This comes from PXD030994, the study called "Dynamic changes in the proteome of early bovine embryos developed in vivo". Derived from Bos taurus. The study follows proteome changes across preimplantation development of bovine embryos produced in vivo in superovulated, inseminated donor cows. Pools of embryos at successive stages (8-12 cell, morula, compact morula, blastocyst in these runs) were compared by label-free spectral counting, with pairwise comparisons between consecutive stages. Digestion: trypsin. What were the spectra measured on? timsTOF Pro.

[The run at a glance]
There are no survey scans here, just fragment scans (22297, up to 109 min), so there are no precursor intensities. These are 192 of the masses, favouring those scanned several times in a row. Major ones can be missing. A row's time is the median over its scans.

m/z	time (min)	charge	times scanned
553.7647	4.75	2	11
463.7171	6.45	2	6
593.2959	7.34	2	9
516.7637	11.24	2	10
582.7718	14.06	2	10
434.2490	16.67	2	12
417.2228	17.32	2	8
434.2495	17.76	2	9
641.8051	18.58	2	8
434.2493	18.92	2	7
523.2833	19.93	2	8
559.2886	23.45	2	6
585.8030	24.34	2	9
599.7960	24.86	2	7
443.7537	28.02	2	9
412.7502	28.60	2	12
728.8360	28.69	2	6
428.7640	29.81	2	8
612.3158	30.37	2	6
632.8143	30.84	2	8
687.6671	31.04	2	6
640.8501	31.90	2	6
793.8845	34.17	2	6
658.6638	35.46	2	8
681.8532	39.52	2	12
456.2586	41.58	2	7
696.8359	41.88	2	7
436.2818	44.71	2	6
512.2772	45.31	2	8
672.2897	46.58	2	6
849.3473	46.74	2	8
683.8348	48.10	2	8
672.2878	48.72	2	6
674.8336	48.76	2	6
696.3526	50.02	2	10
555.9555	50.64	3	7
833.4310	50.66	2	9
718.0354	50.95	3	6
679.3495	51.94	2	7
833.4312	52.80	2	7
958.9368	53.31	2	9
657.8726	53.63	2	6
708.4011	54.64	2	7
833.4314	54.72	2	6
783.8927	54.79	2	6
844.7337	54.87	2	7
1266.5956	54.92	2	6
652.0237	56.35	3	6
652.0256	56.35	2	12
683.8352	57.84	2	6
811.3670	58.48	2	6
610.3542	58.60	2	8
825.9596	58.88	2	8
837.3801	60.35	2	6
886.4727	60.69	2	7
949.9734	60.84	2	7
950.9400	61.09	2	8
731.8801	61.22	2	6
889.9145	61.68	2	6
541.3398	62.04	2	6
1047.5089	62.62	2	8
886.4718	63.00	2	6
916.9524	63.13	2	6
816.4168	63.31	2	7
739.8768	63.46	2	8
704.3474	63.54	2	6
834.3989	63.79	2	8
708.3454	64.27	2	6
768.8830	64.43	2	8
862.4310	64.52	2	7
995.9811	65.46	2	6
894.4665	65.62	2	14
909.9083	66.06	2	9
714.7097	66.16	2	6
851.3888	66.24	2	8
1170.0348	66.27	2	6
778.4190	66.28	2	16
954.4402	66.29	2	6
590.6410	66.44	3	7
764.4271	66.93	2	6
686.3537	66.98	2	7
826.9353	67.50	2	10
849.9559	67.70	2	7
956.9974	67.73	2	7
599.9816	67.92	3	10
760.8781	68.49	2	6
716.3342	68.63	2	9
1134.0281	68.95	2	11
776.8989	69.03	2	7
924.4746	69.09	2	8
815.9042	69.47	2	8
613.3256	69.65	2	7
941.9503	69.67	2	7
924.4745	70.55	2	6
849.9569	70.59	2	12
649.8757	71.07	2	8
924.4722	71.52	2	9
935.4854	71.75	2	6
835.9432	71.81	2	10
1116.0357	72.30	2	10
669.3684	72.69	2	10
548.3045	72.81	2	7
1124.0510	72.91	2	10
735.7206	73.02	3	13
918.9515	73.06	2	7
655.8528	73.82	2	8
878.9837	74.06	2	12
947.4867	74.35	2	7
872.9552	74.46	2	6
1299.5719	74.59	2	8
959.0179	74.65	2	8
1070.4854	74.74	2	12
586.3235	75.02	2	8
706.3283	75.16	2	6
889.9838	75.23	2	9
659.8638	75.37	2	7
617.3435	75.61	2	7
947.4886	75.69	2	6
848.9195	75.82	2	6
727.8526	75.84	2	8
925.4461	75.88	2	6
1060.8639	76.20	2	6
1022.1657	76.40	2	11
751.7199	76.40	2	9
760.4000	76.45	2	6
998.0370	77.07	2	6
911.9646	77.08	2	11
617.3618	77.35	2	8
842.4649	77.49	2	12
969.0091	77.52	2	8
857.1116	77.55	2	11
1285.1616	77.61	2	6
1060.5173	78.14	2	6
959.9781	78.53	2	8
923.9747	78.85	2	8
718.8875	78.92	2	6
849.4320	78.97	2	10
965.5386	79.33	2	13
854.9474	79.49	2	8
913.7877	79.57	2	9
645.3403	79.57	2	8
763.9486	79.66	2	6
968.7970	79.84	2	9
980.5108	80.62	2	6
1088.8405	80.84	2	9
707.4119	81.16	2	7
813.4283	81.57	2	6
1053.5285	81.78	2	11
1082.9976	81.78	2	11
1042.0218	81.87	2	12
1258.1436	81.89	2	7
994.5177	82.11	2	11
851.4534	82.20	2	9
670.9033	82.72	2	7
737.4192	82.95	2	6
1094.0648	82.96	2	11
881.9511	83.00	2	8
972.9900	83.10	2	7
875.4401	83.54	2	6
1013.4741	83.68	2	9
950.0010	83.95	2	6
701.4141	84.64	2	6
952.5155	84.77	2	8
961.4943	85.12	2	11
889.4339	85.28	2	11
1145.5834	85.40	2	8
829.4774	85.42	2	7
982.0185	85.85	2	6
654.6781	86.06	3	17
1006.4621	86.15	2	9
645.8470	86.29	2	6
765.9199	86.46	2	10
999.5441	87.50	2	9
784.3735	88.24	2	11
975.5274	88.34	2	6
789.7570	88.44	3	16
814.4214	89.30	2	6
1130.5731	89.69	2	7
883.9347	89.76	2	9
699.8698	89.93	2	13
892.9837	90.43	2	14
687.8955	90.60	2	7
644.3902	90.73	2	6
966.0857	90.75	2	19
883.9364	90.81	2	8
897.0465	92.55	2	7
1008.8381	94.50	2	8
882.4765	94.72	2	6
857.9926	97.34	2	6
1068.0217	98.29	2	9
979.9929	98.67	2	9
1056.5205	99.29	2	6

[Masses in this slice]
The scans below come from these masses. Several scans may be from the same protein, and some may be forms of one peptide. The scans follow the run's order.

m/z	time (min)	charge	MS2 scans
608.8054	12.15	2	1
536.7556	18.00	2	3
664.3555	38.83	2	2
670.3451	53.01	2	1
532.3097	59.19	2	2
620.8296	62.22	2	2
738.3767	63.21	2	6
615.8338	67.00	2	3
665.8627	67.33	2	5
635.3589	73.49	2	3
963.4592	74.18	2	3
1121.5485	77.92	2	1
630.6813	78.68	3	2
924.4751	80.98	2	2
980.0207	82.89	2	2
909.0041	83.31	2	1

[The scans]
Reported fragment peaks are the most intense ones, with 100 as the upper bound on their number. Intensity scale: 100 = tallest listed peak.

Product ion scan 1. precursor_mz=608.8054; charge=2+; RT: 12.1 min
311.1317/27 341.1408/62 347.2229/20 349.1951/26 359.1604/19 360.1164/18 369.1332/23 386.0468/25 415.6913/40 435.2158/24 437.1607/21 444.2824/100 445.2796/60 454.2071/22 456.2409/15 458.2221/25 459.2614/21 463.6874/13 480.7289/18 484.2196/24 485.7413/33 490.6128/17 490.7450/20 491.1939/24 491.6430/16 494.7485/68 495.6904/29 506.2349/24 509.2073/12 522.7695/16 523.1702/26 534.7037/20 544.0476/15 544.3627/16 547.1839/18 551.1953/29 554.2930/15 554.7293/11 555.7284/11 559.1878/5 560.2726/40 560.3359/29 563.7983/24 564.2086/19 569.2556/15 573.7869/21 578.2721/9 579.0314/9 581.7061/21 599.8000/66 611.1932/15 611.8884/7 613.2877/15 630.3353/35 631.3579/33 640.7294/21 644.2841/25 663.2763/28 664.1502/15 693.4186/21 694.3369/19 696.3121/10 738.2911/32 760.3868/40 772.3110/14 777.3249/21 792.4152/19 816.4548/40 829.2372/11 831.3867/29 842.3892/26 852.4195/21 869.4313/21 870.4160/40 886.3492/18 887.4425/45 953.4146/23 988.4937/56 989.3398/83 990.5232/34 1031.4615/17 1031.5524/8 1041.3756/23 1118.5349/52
Rank 1: VETQEGEPTVK - 0.99
Protein: Peptidyl-prolyl cis-trans isomerase E (PPIE, A0AAA9SZP0)
Peak identities: y3 +TVK at 347.22 | y4 +P at 444.28 | y6 +GE at 630.34 | y8 +QE at 887.44 | y9 +T at 988.49 | y9²⁺ at 494.75 | b4 at 458.22 | b6 +EG at 644.28 | y8-H2O at 869.43 | y8-NH3 at 870.42 | y8-H2O²⁺ at 435.22 | y9-H2O²⁺ at 485.74 | b5-H2O at 569.26 | b9-H2O at 953.41 | prec-H2O²⁺ at 599.80

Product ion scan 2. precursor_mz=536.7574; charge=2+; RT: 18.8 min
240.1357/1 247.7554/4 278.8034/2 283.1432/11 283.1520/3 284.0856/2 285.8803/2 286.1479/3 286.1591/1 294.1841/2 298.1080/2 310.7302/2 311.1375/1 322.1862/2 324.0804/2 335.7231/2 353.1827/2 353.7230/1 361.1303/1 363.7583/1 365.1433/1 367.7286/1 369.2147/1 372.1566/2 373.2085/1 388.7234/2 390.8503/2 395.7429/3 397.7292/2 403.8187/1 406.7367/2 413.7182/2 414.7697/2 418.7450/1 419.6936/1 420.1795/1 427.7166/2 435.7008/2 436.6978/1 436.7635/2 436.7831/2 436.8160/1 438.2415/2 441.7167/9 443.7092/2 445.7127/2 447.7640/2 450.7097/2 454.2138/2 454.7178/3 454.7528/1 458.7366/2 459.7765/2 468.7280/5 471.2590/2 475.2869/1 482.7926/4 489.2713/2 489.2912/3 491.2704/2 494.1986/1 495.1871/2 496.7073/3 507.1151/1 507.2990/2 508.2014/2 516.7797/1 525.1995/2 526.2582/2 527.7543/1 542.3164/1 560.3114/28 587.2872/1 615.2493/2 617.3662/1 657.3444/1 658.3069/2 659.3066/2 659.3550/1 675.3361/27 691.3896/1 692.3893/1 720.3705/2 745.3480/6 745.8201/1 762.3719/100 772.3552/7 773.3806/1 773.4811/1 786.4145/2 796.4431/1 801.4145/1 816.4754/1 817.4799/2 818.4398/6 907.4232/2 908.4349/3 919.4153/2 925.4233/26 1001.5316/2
Rank 1: FYSDASVQR - 0.99
Protein: Metalloendopeptidase (TLL2, F1MF35)
Peak identities: y4 at 489.27 | y5 +A at 560.31 | y6 +D at 675.34 | y7 +S at 762.37 | y8 +Y at 925.42 | b2 +FY at 311.14 | y2-NH3 at 286.15 | y4-H2O at 471.26 | y6-NH3 at 658.31 | y7-NH3 at 745.35 | y8-H2O at 907.42 | y8-H2O²⁺ at 454.21 | b4-H2O at 495.19 | a2 at 283.14 | prec-H2O²⁺ at 527.75 | int. SDAS at 361.13

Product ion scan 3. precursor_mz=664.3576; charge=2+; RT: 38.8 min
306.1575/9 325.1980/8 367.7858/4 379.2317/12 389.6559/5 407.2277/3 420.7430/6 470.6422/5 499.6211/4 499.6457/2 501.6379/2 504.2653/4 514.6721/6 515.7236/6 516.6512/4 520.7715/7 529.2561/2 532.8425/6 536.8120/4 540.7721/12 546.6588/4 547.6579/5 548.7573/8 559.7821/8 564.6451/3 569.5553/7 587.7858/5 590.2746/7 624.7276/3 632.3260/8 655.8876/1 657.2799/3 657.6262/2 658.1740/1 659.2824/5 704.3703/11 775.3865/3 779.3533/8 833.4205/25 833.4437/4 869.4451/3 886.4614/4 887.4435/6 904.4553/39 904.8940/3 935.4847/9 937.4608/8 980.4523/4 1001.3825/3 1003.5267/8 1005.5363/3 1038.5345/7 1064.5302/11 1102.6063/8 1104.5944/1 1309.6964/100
Rank 1: QPVVAETVEEVK - 0.99
Protein: Large ribosomal subunit protein mL50 (MRPL50, Q2KI49)
Peak identities: y4 at 504.27 | y6 +TV at 704.37 | y7 +E at 833.42 | y8 +A at 904.46 | y9 +V at 1003.53 | y10 +V at 1102.61 | y8-H2O at 886.46 | y8-NH3 at 887.44 | b4-NH3 at 407.23 | b9-H2O at 935.48 | b10-H2O at 1064.53

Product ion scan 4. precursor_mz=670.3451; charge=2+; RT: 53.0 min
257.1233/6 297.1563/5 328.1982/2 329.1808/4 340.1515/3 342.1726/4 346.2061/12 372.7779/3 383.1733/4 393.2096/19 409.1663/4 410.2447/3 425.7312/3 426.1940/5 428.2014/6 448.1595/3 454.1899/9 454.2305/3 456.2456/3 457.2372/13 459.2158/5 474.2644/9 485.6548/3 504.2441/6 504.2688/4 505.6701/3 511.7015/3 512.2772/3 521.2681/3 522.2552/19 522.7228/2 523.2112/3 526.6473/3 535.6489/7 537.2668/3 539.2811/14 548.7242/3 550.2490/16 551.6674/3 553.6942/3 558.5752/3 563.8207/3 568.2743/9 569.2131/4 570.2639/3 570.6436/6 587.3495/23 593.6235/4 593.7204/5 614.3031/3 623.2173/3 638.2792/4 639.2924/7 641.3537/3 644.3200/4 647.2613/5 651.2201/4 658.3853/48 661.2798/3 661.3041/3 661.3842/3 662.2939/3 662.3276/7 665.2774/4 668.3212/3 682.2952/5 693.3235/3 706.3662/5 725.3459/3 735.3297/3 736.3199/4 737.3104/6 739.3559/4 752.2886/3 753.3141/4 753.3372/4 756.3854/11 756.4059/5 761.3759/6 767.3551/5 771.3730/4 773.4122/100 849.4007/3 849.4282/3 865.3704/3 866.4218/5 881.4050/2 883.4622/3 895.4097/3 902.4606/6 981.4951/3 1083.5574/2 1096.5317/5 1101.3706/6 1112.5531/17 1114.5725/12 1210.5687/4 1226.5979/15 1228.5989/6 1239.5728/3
Rank 1: LND(-h2o)LEDALQQAK - 0.80; or LNDLE(-h2o)DALQQAK - 0.10
The site of the modification is ambiguous.
Protein: Keratin, type II cytoskeletal 1 (KRT1, P04264, Homo sapiens) (or a close relative), a common contaminant
Peak identities (first sequence): y3 +QAK at 346.21 | y4 +Q at 474.26 | y5 +L at 587.35 | y6 +A at 658.39 | y7 +D at 773.41 | y8 +E at 902.46 | y10 +D(-h2o)L at 1112.55 | y11 +N at 1226.60 | b6 at 682.30 | b7 +A at 753.34 | b8 +L at 866.42 | y3-H2O at 328.20 | y3-NH3 at 329.18 | y4-NH3 at 457.24 | y6-NH3 at 641.35 | y7-NH3 at 756.39 | b5-NH3 at 550.25 | b6-NH3 at 665.28 | b7-H2O at 735.33 | b8-NH3 at 849.40 | a3 at 297.16 | a7 at 725.35 | int. QQ at 257.12 | int. D(-h2o)LE at 340.15 | int. ND(-h2o)LE at 454.19

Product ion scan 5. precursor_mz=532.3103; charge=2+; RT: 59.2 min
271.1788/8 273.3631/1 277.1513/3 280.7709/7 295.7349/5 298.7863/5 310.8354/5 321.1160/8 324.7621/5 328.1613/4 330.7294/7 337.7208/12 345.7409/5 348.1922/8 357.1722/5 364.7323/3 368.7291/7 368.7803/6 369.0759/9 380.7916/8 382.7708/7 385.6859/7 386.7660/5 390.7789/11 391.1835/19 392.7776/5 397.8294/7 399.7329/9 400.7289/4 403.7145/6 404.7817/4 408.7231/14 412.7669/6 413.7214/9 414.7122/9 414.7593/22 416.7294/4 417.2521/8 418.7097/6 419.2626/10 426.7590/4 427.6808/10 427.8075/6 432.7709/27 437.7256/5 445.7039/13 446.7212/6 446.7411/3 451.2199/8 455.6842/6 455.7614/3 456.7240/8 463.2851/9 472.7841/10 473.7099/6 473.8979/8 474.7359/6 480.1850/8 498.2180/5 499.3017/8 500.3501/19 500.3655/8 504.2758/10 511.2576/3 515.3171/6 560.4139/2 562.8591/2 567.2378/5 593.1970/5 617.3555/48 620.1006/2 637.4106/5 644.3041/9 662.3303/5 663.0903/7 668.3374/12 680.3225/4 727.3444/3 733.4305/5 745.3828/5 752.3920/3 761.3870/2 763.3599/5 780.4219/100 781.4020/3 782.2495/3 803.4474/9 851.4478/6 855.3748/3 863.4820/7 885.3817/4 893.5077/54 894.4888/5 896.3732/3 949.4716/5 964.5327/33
Rank 1: VAIYLSERL - 0.99
Protein: NADPH-dependent 3-demethoxyubiquinone 3-hydroxylase, mitochondrial (COQ7, Q2TBW2)
Peak identities: y3 +ERL at 417.25 | y4 +S at 504.28 | y5 +L at 617.36 | y6 +Y at 780.42 | y7 +I at 893.51 | y8 +A at 964.53 | y2-NH3 at 271.18 | int. AIY at 348.19

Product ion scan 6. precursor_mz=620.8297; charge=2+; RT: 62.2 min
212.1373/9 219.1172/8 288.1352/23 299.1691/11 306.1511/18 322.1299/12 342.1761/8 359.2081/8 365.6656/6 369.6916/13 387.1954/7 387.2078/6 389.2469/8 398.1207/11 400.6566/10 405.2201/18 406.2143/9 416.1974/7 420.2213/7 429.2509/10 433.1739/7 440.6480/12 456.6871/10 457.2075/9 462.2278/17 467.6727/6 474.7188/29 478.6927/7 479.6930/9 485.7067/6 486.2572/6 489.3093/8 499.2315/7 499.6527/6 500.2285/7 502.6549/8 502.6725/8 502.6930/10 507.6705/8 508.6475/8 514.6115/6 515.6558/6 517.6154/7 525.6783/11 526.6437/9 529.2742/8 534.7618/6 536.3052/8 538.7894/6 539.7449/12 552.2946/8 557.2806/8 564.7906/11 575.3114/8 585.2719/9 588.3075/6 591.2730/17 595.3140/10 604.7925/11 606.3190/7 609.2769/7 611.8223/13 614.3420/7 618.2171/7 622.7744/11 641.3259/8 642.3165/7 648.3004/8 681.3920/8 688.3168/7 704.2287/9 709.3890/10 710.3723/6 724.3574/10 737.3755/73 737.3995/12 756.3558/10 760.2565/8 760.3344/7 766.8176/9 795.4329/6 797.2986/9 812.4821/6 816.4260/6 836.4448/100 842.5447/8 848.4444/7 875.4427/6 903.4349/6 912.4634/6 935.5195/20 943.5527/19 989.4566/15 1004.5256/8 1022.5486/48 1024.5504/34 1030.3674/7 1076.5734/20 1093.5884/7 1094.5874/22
Rank 1: FASVVNSFIEK - 0.99
Protein: Nucleotide triphosphate diphosphatase NUDT15 (NUDT15, E1B7T3)
Peak identities: y3 +IEK at 389.25 | y4 +F at 536.31 | y6 +NS at 737.38 | y7 +V at 836.44 | y8 +V at 935.52 | y9 +S at 1022.55 | y10 +A at 1093.59 | b4 at 405.22 | y5-NH3 at 606.32 | y9-H2O at 1004.53 | y10-NH3 at 1076.57 | y10-NH3²⁺ at 538.79 | b3-H2O at 288.14 | b4-H2O at 387.21 | b7-NH3 at 688.32 | prec-H2O²⁺ at 611.82

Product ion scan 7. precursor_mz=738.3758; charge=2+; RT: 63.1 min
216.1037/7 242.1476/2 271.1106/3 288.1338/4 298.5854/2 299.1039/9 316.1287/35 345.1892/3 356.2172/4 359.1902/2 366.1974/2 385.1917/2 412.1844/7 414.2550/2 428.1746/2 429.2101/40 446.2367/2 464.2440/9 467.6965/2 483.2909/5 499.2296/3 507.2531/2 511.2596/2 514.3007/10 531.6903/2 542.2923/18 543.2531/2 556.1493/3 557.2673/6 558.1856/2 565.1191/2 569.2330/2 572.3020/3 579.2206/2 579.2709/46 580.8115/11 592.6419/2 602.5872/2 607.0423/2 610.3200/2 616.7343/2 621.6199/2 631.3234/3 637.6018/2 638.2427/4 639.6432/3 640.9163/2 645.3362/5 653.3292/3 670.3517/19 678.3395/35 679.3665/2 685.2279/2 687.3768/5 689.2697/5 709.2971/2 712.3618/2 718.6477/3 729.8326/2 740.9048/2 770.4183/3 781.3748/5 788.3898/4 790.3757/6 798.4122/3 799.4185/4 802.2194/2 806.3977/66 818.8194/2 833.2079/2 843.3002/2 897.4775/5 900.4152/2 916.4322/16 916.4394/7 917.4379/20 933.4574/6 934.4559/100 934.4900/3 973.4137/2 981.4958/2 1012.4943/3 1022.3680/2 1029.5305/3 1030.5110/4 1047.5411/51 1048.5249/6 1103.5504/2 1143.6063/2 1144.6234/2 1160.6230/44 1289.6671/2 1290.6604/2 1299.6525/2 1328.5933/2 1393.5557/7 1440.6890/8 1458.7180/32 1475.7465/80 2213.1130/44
Rank 1: WELLQQVDTSTR - 0.99
Protein: Keratin, type II cytoskeletal 1 (KRT1, P04264, Homo sapiens) (or a close relative), a common contaminant
Peak identities: y4 at 464.24 | y5 +D at 579.27 | y6 +V at 678.34 | y7 +Q at 806.40 | y8 +Q at 934.46 | y9 +L at 1047.54 | y10 +L at 1160.62 | y10²⁺ at 580.81 | y11 +E at 1289.67 | y11²⁺ at 645.34 | b2 +WE at 316.13 | b3 +L at 429.21 | b4 +L at 542.29 | b5 +Q at 670.35 | b6 +Q at 798.41 | b7 +V at 897.48 | y3-H2O at 345.19 | y4-H2O at 446.24 | y7-H2O at 788.39 | y8-H2O at 916.44 | y8-NH3 at 917.44 | y9-H2O at 1029.53 | y9-NH3 at 1030.51 | y10-NH3 at 1143.61 | y10-NH3²⁺ at 572.30 | b5-NH3 at 653.33 | a2 at 288.13 | a4 at 514.30 | a6 at 770.42 | prec at 1475.75 | int. LQ at 242.15 | int. ELL at 356.22 | int. LLQQ at 483.29 | y11 13C at 1290.66

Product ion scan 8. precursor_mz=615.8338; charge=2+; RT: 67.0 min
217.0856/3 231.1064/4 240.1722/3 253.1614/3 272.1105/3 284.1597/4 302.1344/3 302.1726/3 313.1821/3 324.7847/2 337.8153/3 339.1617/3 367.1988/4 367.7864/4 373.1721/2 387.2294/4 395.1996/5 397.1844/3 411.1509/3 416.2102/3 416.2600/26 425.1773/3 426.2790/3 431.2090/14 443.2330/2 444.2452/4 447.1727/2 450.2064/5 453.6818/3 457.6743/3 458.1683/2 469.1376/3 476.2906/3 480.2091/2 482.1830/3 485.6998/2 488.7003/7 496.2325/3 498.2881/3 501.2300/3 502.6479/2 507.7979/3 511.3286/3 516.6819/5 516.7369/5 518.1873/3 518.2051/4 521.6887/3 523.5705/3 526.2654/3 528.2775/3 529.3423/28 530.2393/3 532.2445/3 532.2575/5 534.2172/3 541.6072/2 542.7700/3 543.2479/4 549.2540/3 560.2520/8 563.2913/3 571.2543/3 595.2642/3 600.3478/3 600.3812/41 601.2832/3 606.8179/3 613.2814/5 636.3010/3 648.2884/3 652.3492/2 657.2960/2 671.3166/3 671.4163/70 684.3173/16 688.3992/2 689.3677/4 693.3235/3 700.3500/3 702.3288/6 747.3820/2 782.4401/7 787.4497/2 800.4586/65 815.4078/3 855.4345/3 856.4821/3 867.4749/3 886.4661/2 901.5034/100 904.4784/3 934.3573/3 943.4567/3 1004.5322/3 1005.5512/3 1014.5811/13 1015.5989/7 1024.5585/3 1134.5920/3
Rank 1: TDITEAALGALR - 0.99
Protein: NADPH:adrenodoxin oxidoreductase, mitochondrial (FDXR, P08165)
Peak identities: y4 at 416.26 | y5 +L at 529.34 | y6 +A at 600.38 | y7 +A at 671.42 | y8 +E at 800.46 | y9 +T at 901.50 | y10 +I at 1014.58 | y10²⁺ at 507.80 | b4 at 431.21 | b5 +E at 560.25 | b7 +AA at 702.33 | b8 +L at 815.41 | b10 +GA at 943.46 | y8-H2O at 782.44 | b6-H2O at 613.28 | b7-H2O at 684.32 | a3 at 302.17 | a5 at 532.26 | int. TEA at 302.13 | int. TEAA at 373.17

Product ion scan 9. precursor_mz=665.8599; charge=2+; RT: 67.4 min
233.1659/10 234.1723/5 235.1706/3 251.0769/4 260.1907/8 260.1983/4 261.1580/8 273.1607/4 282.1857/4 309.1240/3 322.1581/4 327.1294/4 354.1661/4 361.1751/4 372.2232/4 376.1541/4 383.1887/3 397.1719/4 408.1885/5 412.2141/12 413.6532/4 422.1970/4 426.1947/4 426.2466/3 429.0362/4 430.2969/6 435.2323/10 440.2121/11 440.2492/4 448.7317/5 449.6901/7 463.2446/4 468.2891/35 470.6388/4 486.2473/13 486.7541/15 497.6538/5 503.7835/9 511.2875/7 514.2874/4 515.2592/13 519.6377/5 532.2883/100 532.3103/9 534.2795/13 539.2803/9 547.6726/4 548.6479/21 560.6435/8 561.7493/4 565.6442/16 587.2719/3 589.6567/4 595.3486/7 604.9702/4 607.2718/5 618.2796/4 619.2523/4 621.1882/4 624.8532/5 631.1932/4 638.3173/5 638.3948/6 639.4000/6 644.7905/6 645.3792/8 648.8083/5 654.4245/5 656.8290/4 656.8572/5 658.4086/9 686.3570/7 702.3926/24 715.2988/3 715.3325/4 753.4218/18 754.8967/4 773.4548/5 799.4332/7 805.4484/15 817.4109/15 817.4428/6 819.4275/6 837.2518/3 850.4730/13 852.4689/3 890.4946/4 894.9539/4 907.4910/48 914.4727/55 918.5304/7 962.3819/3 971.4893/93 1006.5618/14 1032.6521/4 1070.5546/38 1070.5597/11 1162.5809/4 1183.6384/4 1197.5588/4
Rank 1: FLVGPDGIPIM(ox)R - 0.99
Protein: Glutathione peroxidase 3 (GPX3, P37141)
Peak identities: y2 +M(ox)R at 322.16 | y3 +I at 435.23 | y4 +P at 532.29 | y5 +I at 645.38 | y6 +G at 702.39 | y7 +D at 817.41 | y8 +P at 914.47 | y9 +G at 971.49 | y9²⁺ at 486.25 | y10 +V at 1070.56 | y11 +L at 1183.64 | b2 +FL at 261.16 | b7 at 686.36 | b8 +I at 799.43 | y4-CH4SO at 468.29 | y4-NH3 at 515.26 | y6-CH4SO at 638.39 | y7-CH4SO at 753.42 | y8-CH4SO at 850.47 | y8-H2O²⁺ at 448.73 | y9-CH4SO at 907.49 | y10-CH4SO at 1006.56 | a2 at 233.17 | prec-H2O²⁺ at 656.86 | int. GPDG at 327.13 | int. PDGI at 383.19

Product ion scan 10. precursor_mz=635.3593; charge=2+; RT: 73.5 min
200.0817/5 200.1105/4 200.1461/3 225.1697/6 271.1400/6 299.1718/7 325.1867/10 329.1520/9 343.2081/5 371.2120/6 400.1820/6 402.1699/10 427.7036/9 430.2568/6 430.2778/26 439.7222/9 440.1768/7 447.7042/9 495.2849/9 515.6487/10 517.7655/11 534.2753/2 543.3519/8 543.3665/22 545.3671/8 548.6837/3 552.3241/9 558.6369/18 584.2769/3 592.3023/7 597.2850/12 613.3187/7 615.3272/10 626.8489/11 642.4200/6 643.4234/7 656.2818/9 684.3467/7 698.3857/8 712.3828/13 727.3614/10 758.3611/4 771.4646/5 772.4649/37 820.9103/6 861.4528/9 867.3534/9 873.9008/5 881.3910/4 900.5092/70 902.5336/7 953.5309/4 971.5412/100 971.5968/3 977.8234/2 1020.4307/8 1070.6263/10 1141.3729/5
Rank 1: AGAVAEEVLAAIR - 0.99
Protein: ATP binding cassette subfamily B member 1 (ABCB1, A0A3Q1MB23)
Peak identities: y4 at 430.28 | y5 +L at 543.37 | y6 +V at 642.42 | y7 +E at 771.46 | y8 +E at 900.51 | y9 +A at 971.54 | y10 +V at 1070.63 | b4 at 299.17 | b8 at 727.36 | y9-H2O at 953.53 | prec-NH3²⁺ at 626.85

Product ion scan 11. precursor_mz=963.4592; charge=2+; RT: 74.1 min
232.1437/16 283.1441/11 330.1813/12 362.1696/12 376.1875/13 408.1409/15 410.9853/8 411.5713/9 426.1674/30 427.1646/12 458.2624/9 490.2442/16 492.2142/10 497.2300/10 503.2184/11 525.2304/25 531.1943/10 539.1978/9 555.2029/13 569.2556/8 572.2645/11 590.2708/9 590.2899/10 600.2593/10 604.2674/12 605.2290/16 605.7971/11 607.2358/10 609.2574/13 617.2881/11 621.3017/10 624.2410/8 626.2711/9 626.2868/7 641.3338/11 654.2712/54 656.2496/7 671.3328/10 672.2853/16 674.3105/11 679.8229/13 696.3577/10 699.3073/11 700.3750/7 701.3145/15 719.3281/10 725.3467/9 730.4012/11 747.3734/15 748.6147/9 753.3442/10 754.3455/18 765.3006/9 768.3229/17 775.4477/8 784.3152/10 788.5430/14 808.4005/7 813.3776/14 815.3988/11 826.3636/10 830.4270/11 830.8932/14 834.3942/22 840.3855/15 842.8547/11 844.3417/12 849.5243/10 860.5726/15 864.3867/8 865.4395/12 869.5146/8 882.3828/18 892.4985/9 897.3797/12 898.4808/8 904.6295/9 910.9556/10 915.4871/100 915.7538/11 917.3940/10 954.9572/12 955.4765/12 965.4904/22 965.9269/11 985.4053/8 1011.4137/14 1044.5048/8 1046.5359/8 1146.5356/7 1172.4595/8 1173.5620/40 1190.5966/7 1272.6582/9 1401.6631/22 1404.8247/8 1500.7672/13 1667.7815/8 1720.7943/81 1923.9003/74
Rank 1: YDFVEVEEPSDGTILGR - 0.90
Protein: Platelet-derived growth factor C (PDGFC, A0AAA9TR33)
Peak identities: y2 +GR at 232.14 | y9 at 915.49 | y11 +EE at 1173.56 | y12 +V at 1272.66 | y13 +E at 1401.66 | y14 +V at 1500.77 | b3 +YDF at 426.17 | b4 +V at 525.23 | b5 +E at 654.27 | b6 +V at 753.34 | b7 +E at 882.38 | b8 +E at 1011.41 | y9-NH3 at 898.48 | y15-H2O²⁺ at 815.40 | b7-H2O at 864.39 | a6 at 725.35 | prec-NH3²⁺ at 954.96 | int. DFV at 362.17 | int. FVE at 376.19

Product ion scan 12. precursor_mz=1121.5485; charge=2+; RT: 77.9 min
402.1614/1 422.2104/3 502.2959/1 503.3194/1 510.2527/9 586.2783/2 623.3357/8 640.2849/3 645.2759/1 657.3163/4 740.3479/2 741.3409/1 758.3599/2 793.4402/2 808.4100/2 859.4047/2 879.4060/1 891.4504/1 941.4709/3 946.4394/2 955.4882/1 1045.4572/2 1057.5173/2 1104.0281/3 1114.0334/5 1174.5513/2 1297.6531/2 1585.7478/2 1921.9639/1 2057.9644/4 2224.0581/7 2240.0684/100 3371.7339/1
Rank 1: AIASNEATTSDLQM(ox)AVLSFEK - 0.99
Protein: Ubiquitin-like modifier-activating enzyme 6 (UBA6, F1ME38)
Peak identities: y4 at 510.25 | y5 +L at 623.34 | y7 +AV at 793.44 | y19 at 2057.96 | b6 at 586.28 | b7 +A at 657.32 | b8 +T at 758.36 | b9 +T at 859.40 | b10 +S at 946.44 | b12 +DL at 1174.55 | b7-NH3 at 640.28 | b8-H2O at 740.35 | b8-NH3 at 741.34 | int. ASNE at 402.16

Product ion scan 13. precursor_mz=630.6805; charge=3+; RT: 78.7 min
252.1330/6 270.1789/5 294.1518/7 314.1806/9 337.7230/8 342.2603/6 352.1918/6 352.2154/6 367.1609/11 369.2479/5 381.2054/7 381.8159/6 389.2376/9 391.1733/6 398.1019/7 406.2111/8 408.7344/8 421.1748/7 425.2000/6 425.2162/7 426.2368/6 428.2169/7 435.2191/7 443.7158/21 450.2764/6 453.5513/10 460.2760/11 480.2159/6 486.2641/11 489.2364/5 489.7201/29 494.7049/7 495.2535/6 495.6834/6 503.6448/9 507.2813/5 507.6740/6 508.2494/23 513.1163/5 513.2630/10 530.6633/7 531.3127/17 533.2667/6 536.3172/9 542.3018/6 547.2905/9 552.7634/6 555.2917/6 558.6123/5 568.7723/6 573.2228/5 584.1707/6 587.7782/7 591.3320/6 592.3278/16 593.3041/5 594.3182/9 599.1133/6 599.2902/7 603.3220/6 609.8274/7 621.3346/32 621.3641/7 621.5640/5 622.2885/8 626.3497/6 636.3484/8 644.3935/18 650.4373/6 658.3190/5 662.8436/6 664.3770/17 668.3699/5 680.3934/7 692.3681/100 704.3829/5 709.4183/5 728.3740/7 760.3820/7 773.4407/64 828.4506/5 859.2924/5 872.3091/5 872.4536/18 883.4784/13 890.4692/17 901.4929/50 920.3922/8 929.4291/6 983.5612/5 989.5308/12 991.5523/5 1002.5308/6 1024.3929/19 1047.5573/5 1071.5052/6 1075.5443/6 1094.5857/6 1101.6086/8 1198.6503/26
Rank 1: GHVDVLAPTVQELAALEK - 0.99
Protein: ATP-dependent RNA helicase DDX1 (DDX1, Q0IIK5)
Peak identities: y3 +LEK at 389.24 | y4 +A at 460.28 | y5 +A at 531.31 | y6 +L at 644.39 | y7 +E at 773.44 | y8 +Q at 901.49 | y10 +TV at 1101.61 | y11 +P at 1198.65 | b3 +GHV at 294.15 | b5 +DV at 508.25 | b6 +L at 621.33 | b7 +A at 692.37 | b9 +PT at 890.47 | b10 +V at 989.53 | b17²⁺ at 872.45 | y8-H2O at 883.48 | y10-H2O²⁺ at 542.30 | y11-NH3²⁺ at 591.33 | y12-H2O²⁺ at 626.35 | b4-H2O at 391.17 | b6-H2O at 603.32 | b10-H2O²⁺ at 486.26 | a7 at 664.38 | int. LAAL at 369.25

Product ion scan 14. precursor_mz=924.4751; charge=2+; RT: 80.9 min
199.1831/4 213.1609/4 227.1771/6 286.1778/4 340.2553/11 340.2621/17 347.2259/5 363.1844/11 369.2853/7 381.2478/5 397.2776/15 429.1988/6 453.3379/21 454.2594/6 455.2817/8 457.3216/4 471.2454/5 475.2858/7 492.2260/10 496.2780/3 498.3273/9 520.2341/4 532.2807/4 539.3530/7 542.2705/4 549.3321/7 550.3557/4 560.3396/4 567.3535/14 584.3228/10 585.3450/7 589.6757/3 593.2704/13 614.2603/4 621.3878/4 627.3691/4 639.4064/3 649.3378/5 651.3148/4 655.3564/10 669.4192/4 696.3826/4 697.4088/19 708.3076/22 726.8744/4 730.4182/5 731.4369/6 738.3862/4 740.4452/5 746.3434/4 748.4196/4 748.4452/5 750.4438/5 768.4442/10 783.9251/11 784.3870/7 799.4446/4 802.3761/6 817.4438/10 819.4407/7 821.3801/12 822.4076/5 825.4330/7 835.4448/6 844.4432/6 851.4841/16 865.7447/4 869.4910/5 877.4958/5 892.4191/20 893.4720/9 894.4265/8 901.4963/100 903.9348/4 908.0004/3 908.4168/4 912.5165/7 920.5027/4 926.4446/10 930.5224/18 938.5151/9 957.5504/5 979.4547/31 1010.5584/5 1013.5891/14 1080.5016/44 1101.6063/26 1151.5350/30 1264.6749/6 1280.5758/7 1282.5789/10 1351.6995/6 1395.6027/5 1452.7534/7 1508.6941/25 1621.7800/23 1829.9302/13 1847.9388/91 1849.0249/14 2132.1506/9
Rank 1: ILLLDEATSALDTESEK - 0.99
Protein: ATP binding cassette subfamily B member 1 (ABCB1, A0A3Q1MB23)
Peak identities: y3 +SEK at 363.18 | y4 +E at 492.23 | y5 +T at 593.27 | y6 +D at 708.31 | y7 +L at 821.38 | y8 +A at 892.42 | y9 +S at 979.45 | y10 +T at 1080.50 | y11 +A at 1151.54 | y12 +E at 1280.58 | y13 +D at 1395.60 | y14 +L at 1508.69 | y15 +L at 1621.78 | b2 +IL at 227.18 | b3 +L at 340.26 | b4 +L at 453.34 | b6 +DE at 697.41 | b7 +A at 768.44 | b8 +T at 869.49 | y14-NH3²⁺ at 746.34 | y15-H2O²⁺ at 802.38 | b5-H2O at 550.36 | b7-H2O at 750.44 | b8-H2O at 851.48 | b9-H2O at 938.52 | a2 at 199.18 | a7 at 740.45 | prec at 1847.94 | int. LLL at 340.26 | int. LLLD at 455.28 | int. LLDE at 471.25

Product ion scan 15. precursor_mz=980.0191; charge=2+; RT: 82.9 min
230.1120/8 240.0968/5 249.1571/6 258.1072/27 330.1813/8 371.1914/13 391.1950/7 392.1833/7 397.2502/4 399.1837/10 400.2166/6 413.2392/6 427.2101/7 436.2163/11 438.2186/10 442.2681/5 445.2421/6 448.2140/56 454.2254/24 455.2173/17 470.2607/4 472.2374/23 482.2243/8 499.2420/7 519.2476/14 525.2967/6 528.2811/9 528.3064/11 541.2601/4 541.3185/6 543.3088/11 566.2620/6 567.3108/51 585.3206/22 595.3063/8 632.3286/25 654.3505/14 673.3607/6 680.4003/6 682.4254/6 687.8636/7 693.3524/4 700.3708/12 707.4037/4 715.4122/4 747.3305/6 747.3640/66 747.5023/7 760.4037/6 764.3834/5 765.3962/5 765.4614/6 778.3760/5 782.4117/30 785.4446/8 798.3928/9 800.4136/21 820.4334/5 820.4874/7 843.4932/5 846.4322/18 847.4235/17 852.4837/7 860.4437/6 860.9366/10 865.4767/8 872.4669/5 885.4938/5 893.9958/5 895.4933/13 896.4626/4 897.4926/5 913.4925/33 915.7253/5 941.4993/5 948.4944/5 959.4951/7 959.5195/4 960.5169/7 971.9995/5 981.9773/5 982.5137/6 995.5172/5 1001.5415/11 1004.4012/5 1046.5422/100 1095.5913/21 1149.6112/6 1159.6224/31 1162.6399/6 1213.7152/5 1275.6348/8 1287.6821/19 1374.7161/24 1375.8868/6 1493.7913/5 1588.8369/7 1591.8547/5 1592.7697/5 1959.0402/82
Rank 1: EQITISQLSLVDLAGSER - 0.99
Protein: Kinesin-like protein (KIF23, A5D7N6)
Peak identities: y3 +SER at 391.20 | y4 +G at 448.21 | y5 +A at 519.25 | y6 +L at 632.33 | y7 +D at 747.36 | y8 +V at 846.43 | y9 +L at 959.52 | y10 +S at 1046.54 | y11 +L at 1159.62 | y12 +Q at 1287.68 | y13 +S at 1374.72 | y13²⁺ at 687.86 | y15 +TI at 1588.84 | b2 +EQ at 258.11 | b3 +I at 371.19 | b4 +T at 472.24 | b5 +I at 585.32 | b7 +SQ at 800.41 | b8 +L at 913.49 | y9-H2O at 941.50 | b2-H2O at 240.10 | b4-H2O at 454.23 | b4-NH3 at 455.22 | b5-H2O at 567.31 | b6-H2O at 654.35 | b7-H2O at 782.41 | b8-H2O at 895.49 | b8-NH3 at 896.46 | b9-H2O at 982.51 | b10-H2O at 1095.59 | b14-H2O at 1493.79 | a2 at 230.11 | a8 at 885.49 | prec at 1959.04

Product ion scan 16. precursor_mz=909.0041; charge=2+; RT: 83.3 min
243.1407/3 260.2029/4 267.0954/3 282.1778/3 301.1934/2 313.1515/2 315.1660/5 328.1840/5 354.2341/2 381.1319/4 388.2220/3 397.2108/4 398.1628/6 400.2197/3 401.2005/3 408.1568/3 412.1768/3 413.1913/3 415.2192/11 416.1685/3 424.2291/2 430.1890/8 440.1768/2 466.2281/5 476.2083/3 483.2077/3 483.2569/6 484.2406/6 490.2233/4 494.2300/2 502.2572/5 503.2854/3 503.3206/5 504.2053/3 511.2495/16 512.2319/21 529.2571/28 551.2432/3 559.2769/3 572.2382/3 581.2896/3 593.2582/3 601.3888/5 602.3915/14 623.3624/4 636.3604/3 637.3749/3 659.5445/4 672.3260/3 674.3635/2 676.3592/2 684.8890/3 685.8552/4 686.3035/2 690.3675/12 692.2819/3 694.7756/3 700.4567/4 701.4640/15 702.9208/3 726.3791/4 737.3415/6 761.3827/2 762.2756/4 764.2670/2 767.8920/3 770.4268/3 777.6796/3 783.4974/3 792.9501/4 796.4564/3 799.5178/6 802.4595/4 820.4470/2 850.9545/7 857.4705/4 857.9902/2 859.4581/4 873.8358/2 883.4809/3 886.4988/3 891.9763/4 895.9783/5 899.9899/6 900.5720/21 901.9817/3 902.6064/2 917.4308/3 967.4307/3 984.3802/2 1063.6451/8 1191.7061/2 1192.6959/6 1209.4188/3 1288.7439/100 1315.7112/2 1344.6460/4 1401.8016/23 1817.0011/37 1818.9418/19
Rank 1: VDLSNPQYTVVVEIIK - 0.99
Protein: THUMP domain-containing protein 1 (THUMPD1, Q24K03)
Peak identities: y5 at 601.39 | y6 +V at 700.46 | y7 +V at 799.52 | y8 +T at 900.57 | y9 +Y at 1063.65 | y10 +Q at 1191.71 | y11 +P at 1288.74 | y15²⁺ at 859.46 | b3 +VDL at 328.18 | b4 +S at 415.22 | b5 +N at 529.26 | b8 +PQY at 917.43 | y11-NH3²⁺ at 636.36 | y14-H2O²⁺ at 792.95 | y15-NH3²⁺ at 850.95 | b4-H2O at 397.21 | b5-H2O at 511.25 | b5-NH3 at 512.23 | b7-NH3 at 737.34 | prec-H2O²⁺ at 899.99 | prec at 1817.00 | int. LSN at 315.17 | int. DLSN at 430.19 | int. PQYT at 490.22

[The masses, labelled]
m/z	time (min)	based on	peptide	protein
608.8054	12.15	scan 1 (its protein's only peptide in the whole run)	VETQEGEPTVK	PPIE (rests on one peptide)
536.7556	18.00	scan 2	FYSDASVQR	TLL2
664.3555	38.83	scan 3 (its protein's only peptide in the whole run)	QPVVAETVEEVK	MRPL50 (rests on one peptide)
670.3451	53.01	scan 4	LND(-h2o)LEDALQQAK (site uncertain)	KRT1 of Homo sapiens (or a close relative), a contaminant
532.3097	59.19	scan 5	VAIYLSERL	COQ7
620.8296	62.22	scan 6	FASVVNSFIEK	NUDT15
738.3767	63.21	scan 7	WELLQQVDTSTR	KRT1 of Homo sapiens (or a close relative), a contaminant
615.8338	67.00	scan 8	TDITEAALGALR	FDXR
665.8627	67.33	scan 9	FLVGPDGIPIM(ox)R	GPX3
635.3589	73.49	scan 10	AGAVAEEVLAAIR	ABCB1
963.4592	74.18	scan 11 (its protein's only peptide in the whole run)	YDFVEVEEPSDGTILGR	PDGFC (rests on one peptide)
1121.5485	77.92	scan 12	AIASNEATTSDLQM(ox)AVLSFEK	UBA6
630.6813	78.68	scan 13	GHVDVLAPTVQELAALEK	DDX1
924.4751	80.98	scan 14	ILLLDEATSALDTESEK	ABCB1
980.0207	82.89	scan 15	EQITISQLSLVDLAGSER	KIF23
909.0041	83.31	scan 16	VDLSNPQYTVVVEIIK	THUMPD1

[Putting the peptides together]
- Scans 4 and 7: 2 peptides of Keratin, type II cytoskeletal 1 (KRT1, P04264, Homo sapiens), a common contaminant. These scans cover residues 212-223 and 444-455 of its 644 residues.
- Scans 10 and 14: 2 peptides of ATP binding cassette subfamily B member 1 (ABCB1, A0A3Q1MB23). These scans cover residues 258-270 and 1178-1194 of its 1267 residues.